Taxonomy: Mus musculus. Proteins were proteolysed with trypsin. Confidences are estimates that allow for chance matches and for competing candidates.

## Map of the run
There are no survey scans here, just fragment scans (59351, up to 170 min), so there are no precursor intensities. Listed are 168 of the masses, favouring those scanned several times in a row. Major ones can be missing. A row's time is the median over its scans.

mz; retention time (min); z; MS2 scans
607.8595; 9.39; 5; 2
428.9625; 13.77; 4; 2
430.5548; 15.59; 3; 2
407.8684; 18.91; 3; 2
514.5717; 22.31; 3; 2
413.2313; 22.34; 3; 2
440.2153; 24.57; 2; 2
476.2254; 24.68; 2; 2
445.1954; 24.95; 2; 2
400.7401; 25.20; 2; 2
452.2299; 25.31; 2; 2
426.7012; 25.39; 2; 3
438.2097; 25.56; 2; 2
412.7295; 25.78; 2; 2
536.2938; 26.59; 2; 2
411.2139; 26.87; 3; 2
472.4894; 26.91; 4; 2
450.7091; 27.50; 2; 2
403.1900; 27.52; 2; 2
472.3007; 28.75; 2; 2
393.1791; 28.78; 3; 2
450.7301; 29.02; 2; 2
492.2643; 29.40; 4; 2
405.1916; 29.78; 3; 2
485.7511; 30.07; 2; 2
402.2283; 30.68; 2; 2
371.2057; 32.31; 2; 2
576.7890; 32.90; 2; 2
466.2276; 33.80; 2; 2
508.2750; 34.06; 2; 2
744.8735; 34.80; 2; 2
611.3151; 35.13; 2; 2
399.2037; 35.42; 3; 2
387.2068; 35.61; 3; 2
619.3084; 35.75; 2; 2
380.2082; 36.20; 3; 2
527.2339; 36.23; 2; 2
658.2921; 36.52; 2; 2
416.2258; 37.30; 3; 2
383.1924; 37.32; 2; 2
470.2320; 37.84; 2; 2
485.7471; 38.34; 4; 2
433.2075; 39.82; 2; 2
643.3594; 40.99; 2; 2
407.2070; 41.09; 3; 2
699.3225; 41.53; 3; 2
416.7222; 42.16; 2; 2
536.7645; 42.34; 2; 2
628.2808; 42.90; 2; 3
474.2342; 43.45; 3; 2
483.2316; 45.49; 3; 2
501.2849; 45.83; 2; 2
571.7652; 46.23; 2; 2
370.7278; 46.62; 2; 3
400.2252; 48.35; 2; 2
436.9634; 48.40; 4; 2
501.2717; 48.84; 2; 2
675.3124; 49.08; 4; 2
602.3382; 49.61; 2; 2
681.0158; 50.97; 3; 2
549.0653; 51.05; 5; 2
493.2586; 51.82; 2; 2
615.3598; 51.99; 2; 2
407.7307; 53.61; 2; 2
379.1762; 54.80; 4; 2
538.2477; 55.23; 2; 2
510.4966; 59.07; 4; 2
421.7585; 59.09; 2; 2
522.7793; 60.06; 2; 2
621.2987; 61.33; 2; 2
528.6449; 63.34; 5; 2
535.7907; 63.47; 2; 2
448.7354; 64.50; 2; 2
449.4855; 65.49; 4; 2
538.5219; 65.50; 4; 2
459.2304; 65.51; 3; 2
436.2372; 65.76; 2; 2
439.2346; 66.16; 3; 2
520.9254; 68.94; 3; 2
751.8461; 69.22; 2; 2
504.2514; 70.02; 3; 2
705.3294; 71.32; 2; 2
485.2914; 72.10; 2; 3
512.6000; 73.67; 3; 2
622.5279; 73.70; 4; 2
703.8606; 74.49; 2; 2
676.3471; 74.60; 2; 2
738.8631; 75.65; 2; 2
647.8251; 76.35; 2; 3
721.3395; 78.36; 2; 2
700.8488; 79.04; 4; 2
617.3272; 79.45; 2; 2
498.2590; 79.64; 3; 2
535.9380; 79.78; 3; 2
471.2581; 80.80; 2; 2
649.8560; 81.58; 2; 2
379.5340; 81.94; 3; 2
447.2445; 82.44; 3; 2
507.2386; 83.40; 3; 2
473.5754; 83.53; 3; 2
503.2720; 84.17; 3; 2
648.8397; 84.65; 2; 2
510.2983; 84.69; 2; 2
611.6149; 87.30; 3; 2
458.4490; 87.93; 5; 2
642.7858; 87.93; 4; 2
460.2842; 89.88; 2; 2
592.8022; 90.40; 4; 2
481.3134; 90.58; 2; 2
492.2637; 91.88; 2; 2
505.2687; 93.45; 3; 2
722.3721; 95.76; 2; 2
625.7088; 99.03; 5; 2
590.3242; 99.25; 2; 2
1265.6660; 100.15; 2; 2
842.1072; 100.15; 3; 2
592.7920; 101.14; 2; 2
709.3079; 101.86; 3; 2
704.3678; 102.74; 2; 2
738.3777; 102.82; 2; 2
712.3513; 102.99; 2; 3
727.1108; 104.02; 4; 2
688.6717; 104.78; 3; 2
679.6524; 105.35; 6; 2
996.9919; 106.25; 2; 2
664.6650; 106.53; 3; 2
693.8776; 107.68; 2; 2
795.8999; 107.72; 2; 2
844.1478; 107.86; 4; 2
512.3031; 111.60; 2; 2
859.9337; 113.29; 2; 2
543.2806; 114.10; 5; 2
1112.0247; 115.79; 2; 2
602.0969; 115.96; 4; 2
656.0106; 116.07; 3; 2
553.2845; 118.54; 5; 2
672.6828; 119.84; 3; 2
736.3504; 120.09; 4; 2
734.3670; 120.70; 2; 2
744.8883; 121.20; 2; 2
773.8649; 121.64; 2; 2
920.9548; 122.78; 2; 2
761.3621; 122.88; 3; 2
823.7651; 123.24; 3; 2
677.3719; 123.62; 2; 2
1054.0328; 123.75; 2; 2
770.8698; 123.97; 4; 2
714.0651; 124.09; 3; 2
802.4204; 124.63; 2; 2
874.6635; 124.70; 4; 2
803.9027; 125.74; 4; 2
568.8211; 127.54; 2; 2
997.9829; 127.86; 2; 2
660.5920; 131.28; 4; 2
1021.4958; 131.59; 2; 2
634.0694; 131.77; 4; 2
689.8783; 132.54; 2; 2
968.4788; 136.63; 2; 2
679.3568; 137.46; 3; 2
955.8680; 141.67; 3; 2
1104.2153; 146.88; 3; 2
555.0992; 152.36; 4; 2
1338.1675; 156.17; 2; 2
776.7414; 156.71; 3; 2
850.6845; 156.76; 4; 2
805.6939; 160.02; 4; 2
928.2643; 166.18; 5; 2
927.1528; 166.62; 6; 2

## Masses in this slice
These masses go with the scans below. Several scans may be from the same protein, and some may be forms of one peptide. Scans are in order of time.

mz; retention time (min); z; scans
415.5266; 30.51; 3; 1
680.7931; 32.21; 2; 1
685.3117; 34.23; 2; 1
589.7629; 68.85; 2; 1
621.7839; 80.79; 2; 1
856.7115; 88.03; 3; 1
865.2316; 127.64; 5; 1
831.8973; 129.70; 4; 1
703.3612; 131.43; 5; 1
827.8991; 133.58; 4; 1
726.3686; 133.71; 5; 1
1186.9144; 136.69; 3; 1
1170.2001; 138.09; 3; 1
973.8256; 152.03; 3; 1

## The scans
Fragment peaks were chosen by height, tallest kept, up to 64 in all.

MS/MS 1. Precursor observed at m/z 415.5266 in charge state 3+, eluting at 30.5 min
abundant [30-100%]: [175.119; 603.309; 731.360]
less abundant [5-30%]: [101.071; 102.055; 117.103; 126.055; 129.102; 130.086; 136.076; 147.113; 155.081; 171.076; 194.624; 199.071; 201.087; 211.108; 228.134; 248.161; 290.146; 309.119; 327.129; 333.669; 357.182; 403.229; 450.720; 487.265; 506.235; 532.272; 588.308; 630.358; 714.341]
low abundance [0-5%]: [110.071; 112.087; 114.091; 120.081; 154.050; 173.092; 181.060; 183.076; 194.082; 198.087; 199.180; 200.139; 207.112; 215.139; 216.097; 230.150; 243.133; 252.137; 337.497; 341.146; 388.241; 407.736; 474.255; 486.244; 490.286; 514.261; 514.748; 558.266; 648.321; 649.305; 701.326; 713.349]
Call: ESQAYYDGRR [99%]
Source protein: Major prion protein (Prnp, P04925)
Marked peaks: {"175.119": "y1", "388.241": "y3", "194.624": "y3++", "252.137": "y4++", "333.669": "y5++", "450.720": "y7++", "514.748": "y8++", "558.266": "y9++", "486.244": "y4-NH3", "243.133": "y4-H2O++", "648.321": "y5-H2O", "649.305": "y5-NH3", "506.235": "y8-NH3++", "199.071": "b2-H2O", "327.129": "b3-H2O", "102.055": "a1", "101.071": "Imm-Q", "112.087": "Imm-R-NH3", "136.076": "Imm-Y"}

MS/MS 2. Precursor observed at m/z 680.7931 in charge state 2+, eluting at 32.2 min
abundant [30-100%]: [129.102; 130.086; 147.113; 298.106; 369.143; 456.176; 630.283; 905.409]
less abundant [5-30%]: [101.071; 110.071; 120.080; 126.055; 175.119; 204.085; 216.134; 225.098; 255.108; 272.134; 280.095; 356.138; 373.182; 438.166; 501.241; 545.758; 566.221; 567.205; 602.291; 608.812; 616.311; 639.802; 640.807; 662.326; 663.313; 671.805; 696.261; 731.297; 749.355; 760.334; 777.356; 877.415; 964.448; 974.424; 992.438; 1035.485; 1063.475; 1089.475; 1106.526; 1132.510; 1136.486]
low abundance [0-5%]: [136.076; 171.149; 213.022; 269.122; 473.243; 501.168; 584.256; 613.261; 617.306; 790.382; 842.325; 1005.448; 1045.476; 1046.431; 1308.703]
Call: DRTQEFQSAC[+47.9847]K [90%]
Source protein: Syntaxin-5 (Stx5, Q8K1E0)
Marked peaks: {"147.113": "y1", "298.106": "y2", "369.143": "y3", "456.176": "y4", "731.297": "y6", "272.134": "b2", "373.182": "b3", "501.241": "b4", "630.283": "b5", "777.356": "b6", "905.409": "b7", "992.438": "b8", "1063.475": "b9", "129.102": "y1-H2O", "130.086": "y1-NH3", "280.095": "y2-H2O", "438.166": "y4-H2O", "566.221": "y5-H2O", "567.205": "y5-NH3", "842.325": "y7-H2O", "255.108": "b2-NH3", "613.261": "b5-NH3", "974.424": "b8-H2O", "1045.476": "b9-H2O", "473.243": "a4", "602.291": "a5", "749.355": "a6", "877.415": "a7", "964.448": "a8", "1035.485": "a9", "101.071": "Imm-Q", "120.080": "Imm-F"}

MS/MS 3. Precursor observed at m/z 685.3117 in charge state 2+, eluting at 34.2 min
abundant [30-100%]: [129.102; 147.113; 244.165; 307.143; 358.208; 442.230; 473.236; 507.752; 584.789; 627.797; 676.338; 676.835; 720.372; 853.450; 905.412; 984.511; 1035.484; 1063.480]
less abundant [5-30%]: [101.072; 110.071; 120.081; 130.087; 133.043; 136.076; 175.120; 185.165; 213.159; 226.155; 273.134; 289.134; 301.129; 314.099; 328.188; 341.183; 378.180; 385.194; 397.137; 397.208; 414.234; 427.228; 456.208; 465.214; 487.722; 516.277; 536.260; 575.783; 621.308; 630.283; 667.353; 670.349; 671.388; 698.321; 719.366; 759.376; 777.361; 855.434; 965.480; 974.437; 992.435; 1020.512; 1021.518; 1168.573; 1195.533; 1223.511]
Compared with scan 2, the neutral mass is about 9.04 Da heavier. Recurring here: that scan's b5, b6, b7, b8, b9 and y1. Shifted by that mass: that scan's y2 to 307.143, y3 to 378.180, y4 to 465.214.
Call: DRTQEFQSAC[+57.0215]K [99%]
Source protein: Syntaxin-5 (Stx5, Q8K1E0)
Marked peaks: {"147.113": "y1", "307.143": "y2", "378.180": "y3", "465.214": "y4", "627.797": "y10++", "630.283": "b5", "777.361": "b6", "905.412": "b7", "992.435": "b8", "1063.480": "b9", "1223.511": "b10", "129.102": "y1-H2O", "130.087": "y1-NH3", "289.134": "y2-H2O", "974.437": "b8-H2O", "487.722": "b8-H2O++", "1035.484": "a9", "101.072": "Imm-Q", "120.081": "Imm-F", "133.043": "Imm-C(cam)"}

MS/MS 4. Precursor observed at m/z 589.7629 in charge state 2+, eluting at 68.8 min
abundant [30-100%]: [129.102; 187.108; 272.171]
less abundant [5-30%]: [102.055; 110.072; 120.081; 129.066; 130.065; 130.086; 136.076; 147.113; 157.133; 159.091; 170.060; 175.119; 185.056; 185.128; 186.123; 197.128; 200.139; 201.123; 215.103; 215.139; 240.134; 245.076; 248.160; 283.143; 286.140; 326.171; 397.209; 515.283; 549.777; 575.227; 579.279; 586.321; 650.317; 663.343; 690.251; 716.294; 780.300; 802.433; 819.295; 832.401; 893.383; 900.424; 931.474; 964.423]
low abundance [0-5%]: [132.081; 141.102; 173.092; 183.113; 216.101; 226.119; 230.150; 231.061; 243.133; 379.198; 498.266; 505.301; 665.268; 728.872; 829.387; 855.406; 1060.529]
Call: DVAIDMM[+15.9949]DPR [55%]; DVAIDM[+15.9949]MDPR [40%]
Source protein: Syntaxin-5 (Stx5, Q8K1E0)
Marked peaks, taking the likeliest candidate: {"175.119": "y1", "272.171": "y2", "665.268": "y5", "780.300": "y6", "893.383": "y7", "964.423": "y8", "215.103": "b2", "286.140": "b3", "829.387": "y7-CH4SO", "900.424": "y8-CH4SO", "187.108": "a2"}

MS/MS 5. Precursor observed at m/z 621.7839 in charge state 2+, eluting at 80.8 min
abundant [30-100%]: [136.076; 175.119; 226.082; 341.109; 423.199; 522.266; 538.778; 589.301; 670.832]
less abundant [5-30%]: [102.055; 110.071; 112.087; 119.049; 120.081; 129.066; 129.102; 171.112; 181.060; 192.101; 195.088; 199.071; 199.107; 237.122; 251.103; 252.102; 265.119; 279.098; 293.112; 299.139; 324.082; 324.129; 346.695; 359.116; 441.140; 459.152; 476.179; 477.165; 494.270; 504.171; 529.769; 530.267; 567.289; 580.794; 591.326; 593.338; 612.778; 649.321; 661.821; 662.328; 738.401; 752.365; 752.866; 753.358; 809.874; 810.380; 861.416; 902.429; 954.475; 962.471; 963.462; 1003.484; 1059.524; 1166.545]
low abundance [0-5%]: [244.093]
Call: QC[+57.0215]SEFTLMAR [90%]
Source protein: Syntaxin-5 (Stx5, Q8K1E0)
Marked peaks: {"175.119": "y1", "591.326": "y5", "738.401": "y6", "954.475": "y8", "612.778": "parent-H2O++", "102.055": "Imm-E", "112.087": "Imm-R-NH3", "120.081": "Imm-F"}

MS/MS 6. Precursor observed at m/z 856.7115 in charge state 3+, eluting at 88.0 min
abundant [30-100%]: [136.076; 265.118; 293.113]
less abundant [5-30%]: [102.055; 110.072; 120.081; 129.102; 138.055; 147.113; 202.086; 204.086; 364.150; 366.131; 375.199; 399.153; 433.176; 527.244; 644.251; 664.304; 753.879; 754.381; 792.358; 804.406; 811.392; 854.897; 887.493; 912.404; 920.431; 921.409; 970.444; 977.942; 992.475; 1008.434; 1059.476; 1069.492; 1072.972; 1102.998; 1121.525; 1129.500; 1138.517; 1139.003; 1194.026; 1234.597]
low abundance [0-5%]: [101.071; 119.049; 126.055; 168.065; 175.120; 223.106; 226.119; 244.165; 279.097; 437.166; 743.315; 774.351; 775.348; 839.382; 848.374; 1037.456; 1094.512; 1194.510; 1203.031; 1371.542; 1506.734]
Call: YEASYDMSDSGKLESLQHHEEL [99%]
Source protein: ATP-dependent 6-phosphofructokinase, platelet type (Pfkp, Q9WUA3)
Marked peaks: {"527.244": "y4", "664.304": "y5", "792.358": "y6", "992.475": "y8", "1121.525": "y9", "1234.597": "y10", "1506.734": "y13", "753.879": "y13++", "811.392": "y14++", "854.897": "y15++", "920.431": "y16++", "977.942": "y17++", "1059.476": "y18++", "1102.998": "y19++", "1138.517": "y20++", "1203.031": "y21++", "293.113": "b2", "364.150": "b3", "774.351": "y6-H2O", "1129.500": "y20-H2O++", "1194.026": "y21-H2O++", "1194.510": "y21-NH3++", "433.176": "b4-H2O", "265.118": "a2", "279.097": "internal-YD", "366.131": "internal-SYD", "437.166": "internal-ASYD", "101.071": "Imm-Q", "102.055": "Imm-E", "110.072": "Imm-H", "136.076": "Imm-Y", "754.381": "y13++ M+1"}

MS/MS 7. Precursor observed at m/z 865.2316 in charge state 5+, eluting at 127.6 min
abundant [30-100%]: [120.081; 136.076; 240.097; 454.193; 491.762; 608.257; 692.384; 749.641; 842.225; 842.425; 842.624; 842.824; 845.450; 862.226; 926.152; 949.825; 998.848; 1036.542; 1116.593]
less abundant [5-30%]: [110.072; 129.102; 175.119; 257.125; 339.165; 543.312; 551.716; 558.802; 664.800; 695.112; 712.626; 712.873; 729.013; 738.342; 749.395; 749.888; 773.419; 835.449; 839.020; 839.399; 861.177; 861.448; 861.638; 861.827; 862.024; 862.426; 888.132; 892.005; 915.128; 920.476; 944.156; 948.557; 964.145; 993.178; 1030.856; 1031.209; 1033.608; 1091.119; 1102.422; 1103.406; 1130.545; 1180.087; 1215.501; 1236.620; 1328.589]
Call: DPNDHTVC[+57.0215]YLLFANQSEKDILLRPELEELRNEHSAR [90%]
Source protein: NADH-cytochrome b5 reductase 3 (Cyb5r3, Q9DCN2)
Marked peaks: {"175.119": "y1", "491.762": "y8++", "692.384": "y17+++", "773.419": "y19+++", "845.450": "y21+++", "888.132": "y22+++", "926.152": "y23+++", "949.825": "y24+++", "998.848": "y25+++", "1036.542": "y26+++", "842.225": "y35^5", "1102.422": "b9", "551.716": "b9++", "1215.501": "b10", "608.257": "b10++", "1328.589": "b11", "664.800": "b11++", "738.342": "b12++", "915.128": "b23+++", "861.638": "parent-H2O^5", "861.827": "parent-NH3^5", "110.072": "Imm-H", "120.081": "Imm-F", "136.076": "Imm-Y", "842.425": "y35^5 M+1", "842.624": "y35^5 M+2", "842.824": "y35^5 M+3", "862.024": "parent-NH3^5 M+1", "862.226": "parent-NH3^5 M+2", "862.426": "parent-NH3^5 M+3"}

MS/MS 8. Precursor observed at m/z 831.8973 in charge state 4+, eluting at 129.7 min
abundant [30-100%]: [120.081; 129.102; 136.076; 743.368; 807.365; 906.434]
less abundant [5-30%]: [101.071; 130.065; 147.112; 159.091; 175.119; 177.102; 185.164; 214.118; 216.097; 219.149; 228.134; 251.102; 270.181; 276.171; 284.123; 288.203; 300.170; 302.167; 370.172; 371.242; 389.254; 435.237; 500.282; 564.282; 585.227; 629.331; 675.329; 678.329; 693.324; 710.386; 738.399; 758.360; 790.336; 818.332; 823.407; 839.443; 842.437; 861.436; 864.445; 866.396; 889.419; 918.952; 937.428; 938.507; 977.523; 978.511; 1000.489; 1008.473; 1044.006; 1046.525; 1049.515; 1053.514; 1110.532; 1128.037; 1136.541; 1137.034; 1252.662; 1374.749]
Call: FKLWYTVDKAPDAWDYSQGFVNEEM[+15.9949]IR [98%]
Source protein: NADH-cytochrome b5 reductase 3 (Cyb5r3, Q9DCN2)
Marked peaks: {"175.119": "y1", "288.203": "y2", "435.237": "y3", "564.282": "y4", "693.324": "y5", "807.365": "y6", "906.434": "y7", "1053.514": "y8", "1110.532": "y9", "276.171": "b2", "389.254": "b3", "738.399": "b5", "839.443": "b6", "938.507": "b7", "1252.662": "b10", "861.436": "b14++", "918.952": "b15++", "1000.489": "b16++", "1044.006": "b17++", "1136.541": "b19++", "500.282": "y4-CH4SO", "743.368": "y6-CH4SO", "790.336": "y6-NH3", "842.437": "y7-CH4SO", "889.419": "y7-NH3", "1046.525": "y9-CH4SO", "371.242": "b3-H2O", "1128.037": "b19-NH3++", "214.118": "internal-VN", "216.097": "internal-SQ", "251.102": "internal-YS", "284.123": "internal-APD", "300.170": "internal-LW", "585.227": "internal-PDAWD", "101.071": "Imm-Q", "120.081": "Imm-F", "136.076": "Imm-Y", "159.091": "Imm-W", "1137.034": "b19++ M+1"}

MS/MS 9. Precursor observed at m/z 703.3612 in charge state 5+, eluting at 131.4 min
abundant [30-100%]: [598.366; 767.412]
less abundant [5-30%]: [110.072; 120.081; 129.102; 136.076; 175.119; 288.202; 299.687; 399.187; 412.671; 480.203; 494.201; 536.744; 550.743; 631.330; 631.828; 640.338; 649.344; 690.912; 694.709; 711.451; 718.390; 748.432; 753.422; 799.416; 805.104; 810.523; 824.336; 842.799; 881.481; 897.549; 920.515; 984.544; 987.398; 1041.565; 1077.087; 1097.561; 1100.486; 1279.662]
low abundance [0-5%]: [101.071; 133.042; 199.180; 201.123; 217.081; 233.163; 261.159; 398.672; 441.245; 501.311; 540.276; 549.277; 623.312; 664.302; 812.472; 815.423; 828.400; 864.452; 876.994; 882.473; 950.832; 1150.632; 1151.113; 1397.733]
Call: PNDHTVC[+57.0215]YLLFANQSEKDILLRPELEELR [99%]
Source protein: NADH-cytochrome b5 reductase 3 (Cyb5r3, Q9DCN2)
Marked peaks: {"175.119": "y1", "288.202": "y2", "1041.565": "y8", "690.912": "y11++", "748.432": "y12++", "812.472": "y13++", "876.994": "y14++", "920.515": "y15++", "984.544": "y16++", "694.709": "y17+++", "1077.087": "y18++", "718.390": "y18+++", "767.412": "y19+++", "805.104": "y20+++", "842.799": "y21+++", "664.302": "b6", "824.336": "b7", "412.671": "b7++", "987.398": "b8", "494.201": "b8++", "1100.486": "b9", "550.743": "b9++", "201.123": "internal-TV", "217.081": "internal-SE", "233.163": "internal-LF-CO", "261.159": "internal-LF", "101.071": "Imm-Q", "110.072": "Imm-H", "120.081": "Imm-F", "133.042": "Imm-C(cam)", "136.076": "Imm-Y"}

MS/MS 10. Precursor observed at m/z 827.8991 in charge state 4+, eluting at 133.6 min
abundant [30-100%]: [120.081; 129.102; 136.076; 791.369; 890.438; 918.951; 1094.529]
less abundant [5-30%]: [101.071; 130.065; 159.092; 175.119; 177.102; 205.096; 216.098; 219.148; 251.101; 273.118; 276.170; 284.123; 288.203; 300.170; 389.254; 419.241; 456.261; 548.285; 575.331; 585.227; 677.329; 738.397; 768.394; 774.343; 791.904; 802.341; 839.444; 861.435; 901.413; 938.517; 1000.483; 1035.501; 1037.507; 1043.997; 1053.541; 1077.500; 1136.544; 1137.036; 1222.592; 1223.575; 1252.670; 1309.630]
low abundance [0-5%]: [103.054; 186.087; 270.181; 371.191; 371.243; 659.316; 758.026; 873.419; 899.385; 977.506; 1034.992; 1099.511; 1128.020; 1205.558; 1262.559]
Compared with scan 8, the neutral mass is about 15.99 Da lighter. Recurring here: that scan's b10, b14++, b15++, b16++, b17++, b19++, y1 and y2. Shifted by that mass: that scan's y3 to 419.241, y4 to 548.285, y5 to 677.329, y6 to 791.369, y7 to 890.438.
Call: FKLWYTVDKAPDAWDYSQGFVNEEMIR [98%]
Source protein: NADH-cytochrome b5 reductase 3 (Cyb5r3, Q9DCN2)
Marked peaks: {"175.119": "y1", "288.203": "y2", "419.241": "y3", "548.285": "y4", "677.329": "y5", "791.369": "y6", "890.438": "y7", "1037.507": "y8", "1094.529": "y9", "1222.592": "y10", "1309.630": "y11", "276.170": "b2", "389.254": "b3", "575.331": "b4", "738.397": "b5", "839.444": "b6", "938.517": "b7", "1053.541": "b8", "1252.670": "b10", "768.394": "b13++", "861.435": "b14++", "918.951": "b15++", "1000.483": "b16++", "1043.997": "b17++", "1136.544": "b19++", "758.026": "b19+++", "659.316": "y5-H2O", "774.343": "y6-NH3", "873.419": "y7-NH3", "1077.500": "y9-NH3", "1205.558": "y10-NH3", "371.243": "b3-H2O", "1034.992": "b17-H2O++", "1099.511": "b18-NH3++", "1128.020": "b19-NH3++", "177.102": "internal-GF-CO", "186.087": "internal-QG", "205.096": "internal-GF", "216.098": "internal-SQ", "251.101": "internal-YS", "273.118": "internal-SQG", "284.123": "internal-APD", "300.170": "internal-LW", "585.227": "internal-PDAWD", "101.071": "Imm-Q", "120.081": "Imm-F", "136.076": "Imm-Y", "159.092": "Imm-W", "1035.501": "b17-H2O++ M+1"}

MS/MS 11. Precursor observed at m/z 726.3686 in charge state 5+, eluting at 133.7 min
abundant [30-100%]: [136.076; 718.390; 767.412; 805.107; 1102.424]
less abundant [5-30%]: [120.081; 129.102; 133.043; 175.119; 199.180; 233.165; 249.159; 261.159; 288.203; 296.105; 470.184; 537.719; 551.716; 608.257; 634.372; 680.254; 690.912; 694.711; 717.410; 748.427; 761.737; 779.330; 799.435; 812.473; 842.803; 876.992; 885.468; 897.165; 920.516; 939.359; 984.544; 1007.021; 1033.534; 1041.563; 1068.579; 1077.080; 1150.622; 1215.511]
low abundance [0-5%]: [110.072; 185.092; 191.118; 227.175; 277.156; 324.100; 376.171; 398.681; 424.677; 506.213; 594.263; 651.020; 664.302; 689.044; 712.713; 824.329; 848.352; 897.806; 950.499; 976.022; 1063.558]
Relative to scan 9, this peptide measures about 115.04 Da heavier. The peaks in common include that scan's y15++, y16++, y17+++, y18++, y18+++, y19+++, y20+++ and y21+++. Shifted by that mass, divided by the ion's charge: that scan's b6 to 779.330 (b7 here), b7 to 939.359 (b8 here), b7++ to 470.184 (b8++ here), b8 to 1102.424 (b9 here), b8++ to 551.716 (b9++ here).
Call: DPNDHTVC[+57.0215]YLLFANQSEKDILLRPELEELR [99%]
Source protein: NADH-cytochrome b5 reductase 3 (Cyb5r3, Q9DCN2)
Marked peaks: {"175.119": "y1", "288.203": "y2", "885.468": "y7", "1041.563": "y8", "634.372": "y10++", "690.912": "y11++", "748.427": "y12++", "812.473": "y13++", "876.992": "y14++", "920.516": "y15++", "984.544": "y16++", "694.711": "y17+++", "1077.080": "y18++", "718.390": "y18+++", "1150.622": "y19++", "767.412": "y19+++", "805.107": "y20+++", "842.803": "y21+++", "950.499": "y23+++", "779.330": "b7", "939.359": "b8", "470.184": "b8++", "1102.424": "b9", "551.716": "b9++", "1215.511": "b10", "608.257": "b10++", "976.022": "y16-NH3++", "185.092": "a2", "199.180": "internal-LL-CO", "227.175": "internal-LL", "233.165": "internal-LF-CO", "249.159": "internal-YL-CO", "261.159": "internal-LF", "277.156": "internal-YL", "296.105": "internal-C[+57.0215]Y-CO", "324.100": "internal-C[+57.0215]Y", "664.302": "internal-PNDHTV", "110.072": "Imm-H", "120.081": "Imm-F", "133.043": "Imm-C(cam)", "136.076": "Imm-Y"}

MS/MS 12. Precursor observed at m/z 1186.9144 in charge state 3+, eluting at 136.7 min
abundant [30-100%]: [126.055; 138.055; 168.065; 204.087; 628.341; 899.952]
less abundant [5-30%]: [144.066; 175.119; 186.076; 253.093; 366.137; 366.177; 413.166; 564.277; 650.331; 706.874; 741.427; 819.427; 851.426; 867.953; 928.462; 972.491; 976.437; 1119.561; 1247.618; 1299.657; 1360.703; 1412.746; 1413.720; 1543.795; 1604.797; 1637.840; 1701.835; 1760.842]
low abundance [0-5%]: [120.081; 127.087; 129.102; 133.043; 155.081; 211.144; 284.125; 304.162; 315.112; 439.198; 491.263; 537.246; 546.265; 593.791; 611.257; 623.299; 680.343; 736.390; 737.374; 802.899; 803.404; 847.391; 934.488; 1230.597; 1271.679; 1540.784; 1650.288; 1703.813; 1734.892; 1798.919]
Call: DHLPTPGEEPLILMC[+57.0215]GPPPM[+15.9949]IQFAC[+57.0215]LPNLER [99%]
Source protein: NADH-cytochrome b5 reductase 3 (Cyb5r3, Q9DCN2)
Marked peaks: {"175.119": "y1", "304.162": "y2", "628.341": "y5", "741.427": "y6", "972.491": "y8", "1119.561": "y9", "1247.618": "y10", "1360.703": "y11", "1604.797": "y13", "802.899": "y13++", "1701.835": "y14", "851.426": "y14++", "899.952": "y15++", "928.462": "y16++", "253.093": "b2", "366.177": "b3", "564.277": "b5", "847.391": "b8", "976.437": "b9", "537.246": "b10++", "593.791": "b11++", "1299.657": "b12", "650.331": "b12++", "1412.746": "b13", "706.874": "b13++", "1543.795": "b14", "1703.813": "b15", "1760.842": "b16", "1230.597": "y10-NH3", "1540.784": "y13-CH4SO", "1637.840": "y14-CH4SO", "819.427": "y14-CH4SO++", "1734.892": "y15-CH4SO", "867.953": "y15-CH4SO++", "546.265": "b5-H2O", "127.087": "internal-PG-CO", "155.081": "internal-PG", "211.144": "internal-LP", "284.125": "internal-PGE", "315.112": "internal-C[+57.0215]GP", "413.166": "internal-PGEE", "439.198": "internal-PPPM[+15.9949]", "623.299": "internal-PGEEPL", "680.343": "internal-PPPM[+15.9949]IQ", "120.081": "Imm-F", "133.043": "Imm-C(cam)", "803.404": "y13++ M+1"}

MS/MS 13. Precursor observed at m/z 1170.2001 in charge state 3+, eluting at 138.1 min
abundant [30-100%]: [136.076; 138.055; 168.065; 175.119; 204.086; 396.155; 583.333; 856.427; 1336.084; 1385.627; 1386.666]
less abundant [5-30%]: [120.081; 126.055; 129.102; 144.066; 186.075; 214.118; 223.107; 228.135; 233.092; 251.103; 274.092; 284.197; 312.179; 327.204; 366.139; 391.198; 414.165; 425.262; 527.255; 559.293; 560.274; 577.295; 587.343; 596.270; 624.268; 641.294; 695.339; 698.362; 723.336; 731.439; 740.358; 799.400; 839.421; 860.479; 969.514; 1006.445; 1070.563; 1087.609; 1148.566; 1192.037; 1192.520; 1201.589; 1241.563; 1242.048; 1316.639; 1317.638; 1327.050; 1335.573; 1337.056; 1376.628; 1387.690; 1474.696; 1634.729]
Call: YSYLNVVGMVGSIDNDFC[+57.0215]GTDMTIGTDSALHR [99%]
Source protein: ATP-dependent 6-phosphofructokinase, platelet type (Pfkp, Q9WUA3)
Marked peaks: {"175.119": "y1", "312.179": "y2", "425.262": "y3", "583.333": "y5", "698.362": "y6", "799.400": "y7", "856.427": "y8", "969.514": "y9", "1070.563": "y10", "1201.589": "y11", "1316.639": "y12", "1474.696": "y14", "1634.729": "y15", "1192.037": "y22++", "1241.563": "y23++", "1335.573": "y25++", "251.103": "b2", "414.165": "b3", "527.255": "b4", "641.294": "b5", "740.358": "b6", "839.421": "b7", "391.198": "y7-H2O++", "1327.050": "y25-NH3++", "1376.628": "y26-NH3++", "233.092": "b2-H2O", "396.155": "b3-H2O", "624.268": "b5-NH3", "723.336": "b6-NH3", "223.107": "a2", "214.118": "internal-NV", "228.135": "internal-LN", "327.204": "internal-LNV", "120.081": "Imm-F", "136.076": "Imm-Y", "1317.638": "y12 M+1"}

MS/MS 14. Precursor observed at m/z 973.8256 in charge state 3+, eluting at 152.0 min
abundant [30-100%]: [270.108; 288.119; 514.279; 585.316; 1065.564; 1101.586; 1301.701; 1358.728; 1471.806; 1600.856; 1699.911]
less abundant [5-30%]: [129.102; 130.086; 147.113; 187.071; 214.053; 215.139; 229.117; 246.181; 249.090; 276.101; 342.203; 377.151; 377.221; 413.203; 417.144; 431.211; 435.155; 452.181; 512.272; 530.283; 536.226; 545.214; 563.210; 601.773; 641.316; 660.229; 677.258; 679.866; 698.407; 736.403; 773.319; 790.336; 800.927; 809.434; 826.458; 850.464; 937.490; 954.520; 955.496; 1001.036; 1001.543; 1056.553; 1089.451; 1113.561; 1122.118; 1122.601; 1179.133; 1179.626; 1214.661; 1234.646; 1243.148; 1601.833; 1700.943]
Call: ADTM[+15.9949]QNIESTIVELGSIFQQLAHMVK [99%]
Source protein: Syntaxin-5 (Stx5, Q8K1E0)
Marked peaks: {"147.113": "y1", "246.181": "y2", "377.221": "y3", "514.279": "y4", "585.316": "y5", "698.407": "y6", "826.458": "y7", "954.520": "y8", "1101.586": "y9", "1214.661": "y10", "1301.701": "y11", "1358.728": "y12", "679.866": "y12++", "1471.806": "y13", "736.403": "y13++", "1600.856": "y14", "800.927": "y14++", "1699.911": "y15", "850.464": "y15++", "1001.036": "y18++", "1065.564": "y19++", "1122.118": "y20++", "1179.133": "y21++", "1243.148": "y22++", "187.071": "b2", "288.119": "b3", "435.155": "b4", "563.210": "b5", "677.258": "b6", "790.336": "b7", "129.102": "y1-H2O", "130.086": "y1-NH3", "809.434": "y7-NH3", "937.490": "y8-NH3", "1056.553": "y19-H2O++", "1234.646": "y22-NH3++", "270.108": "b3-H2O", "417.144": "b4-H2O", "660.229": "b6-NH3", "773.319": "b7-NH3", "1089.451": "b10-H2O", "215.139": "internal-TI", "229.117": "internal-VE", "249.090": "internal-TM[+15.9949]", "276.101": "internal-M[+15.9949]Q", "342.203": "internal-IVE", "377.151": "internal-TM[+15.9949]Q", "431.211": "internal-IEST", "1001.543": "y18++ M+1", "1179.626": "y21++ M+1"}

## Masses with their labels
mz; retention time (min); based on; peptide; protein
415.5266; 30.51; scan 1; ESQAYYDGRR; Prnp
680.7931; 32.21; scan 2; DRTQEFQSAC[+47.9847]K; Stx5
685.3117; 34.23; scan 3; DRTQEFQSAC[+57.0215]K; Stx5
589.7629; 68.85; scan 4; DVAIDMM[+15.9949]DPR (site uncertain); Stx5
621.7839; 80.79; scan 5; QC[+57.0215]SEFTLMAR; Stx5
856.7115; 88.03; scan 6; YEASYDMSDSGKLESLQHHEEL; Pfkp
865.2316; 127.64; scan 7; DPNDHTVC[+57.0215]YLLFANQSEKDILLRPELEELRNEHSAR; Cyb5r3
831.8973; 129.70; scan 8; FKLWYTVDKAPDAWDYSQGFVNEEM[+15.9949]IR; Cyb5r3
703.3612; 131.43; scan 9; PNDHTVC[+57.0215]YLLFANQSEKDILLRPELEELR; Cyb5r3
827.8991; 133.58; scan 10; FKLWYTVDKAPDAWDYSQGFVNEEMIR; Cyb5r3
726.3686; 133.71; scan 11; DPNDHTVC[+57.0215]YLLFANQSEKDILLRPELEELR; Cyb5r3
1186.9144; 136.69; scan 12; DHLPTPGEEPLILMC[+57.0215]GPPPM[+15.9949]IQFAC[+57.0215]LPNLER; Cyb5r3
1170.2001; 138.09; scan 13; YSYLNVVGMVGSIDNDFC[+57.0215]GTDMTIGTDSALHR; Pfkp
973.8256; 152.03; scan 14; ADTM[+15.9949]QNIESTIVELGSIFQQLAHMVK; Stx5

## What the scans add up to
- Scans 2, 3, 4, 5 and 14: 4 peptides of Syntaxin-5 (Stx5, Q8K1E0). These scans cover residues 59-69, 90-99, 242-251 and 270-295 of its 355 residues.
- Scans 6 and 13: 2 peptides of ATP-dependent 6-phosphofructokinase, platelet type (Pfkp, Q9WUA3). These scans cover residues 161-192 and 763-784 of its 784 residues.
- Scans 7, 8, 9, 10, 11 and 12: 5 peptides of NADH-cytochrome b5 reductase 3 (Cyb5r3, Q9DCN2). These scans cover residues 197-290 of its 301 residues.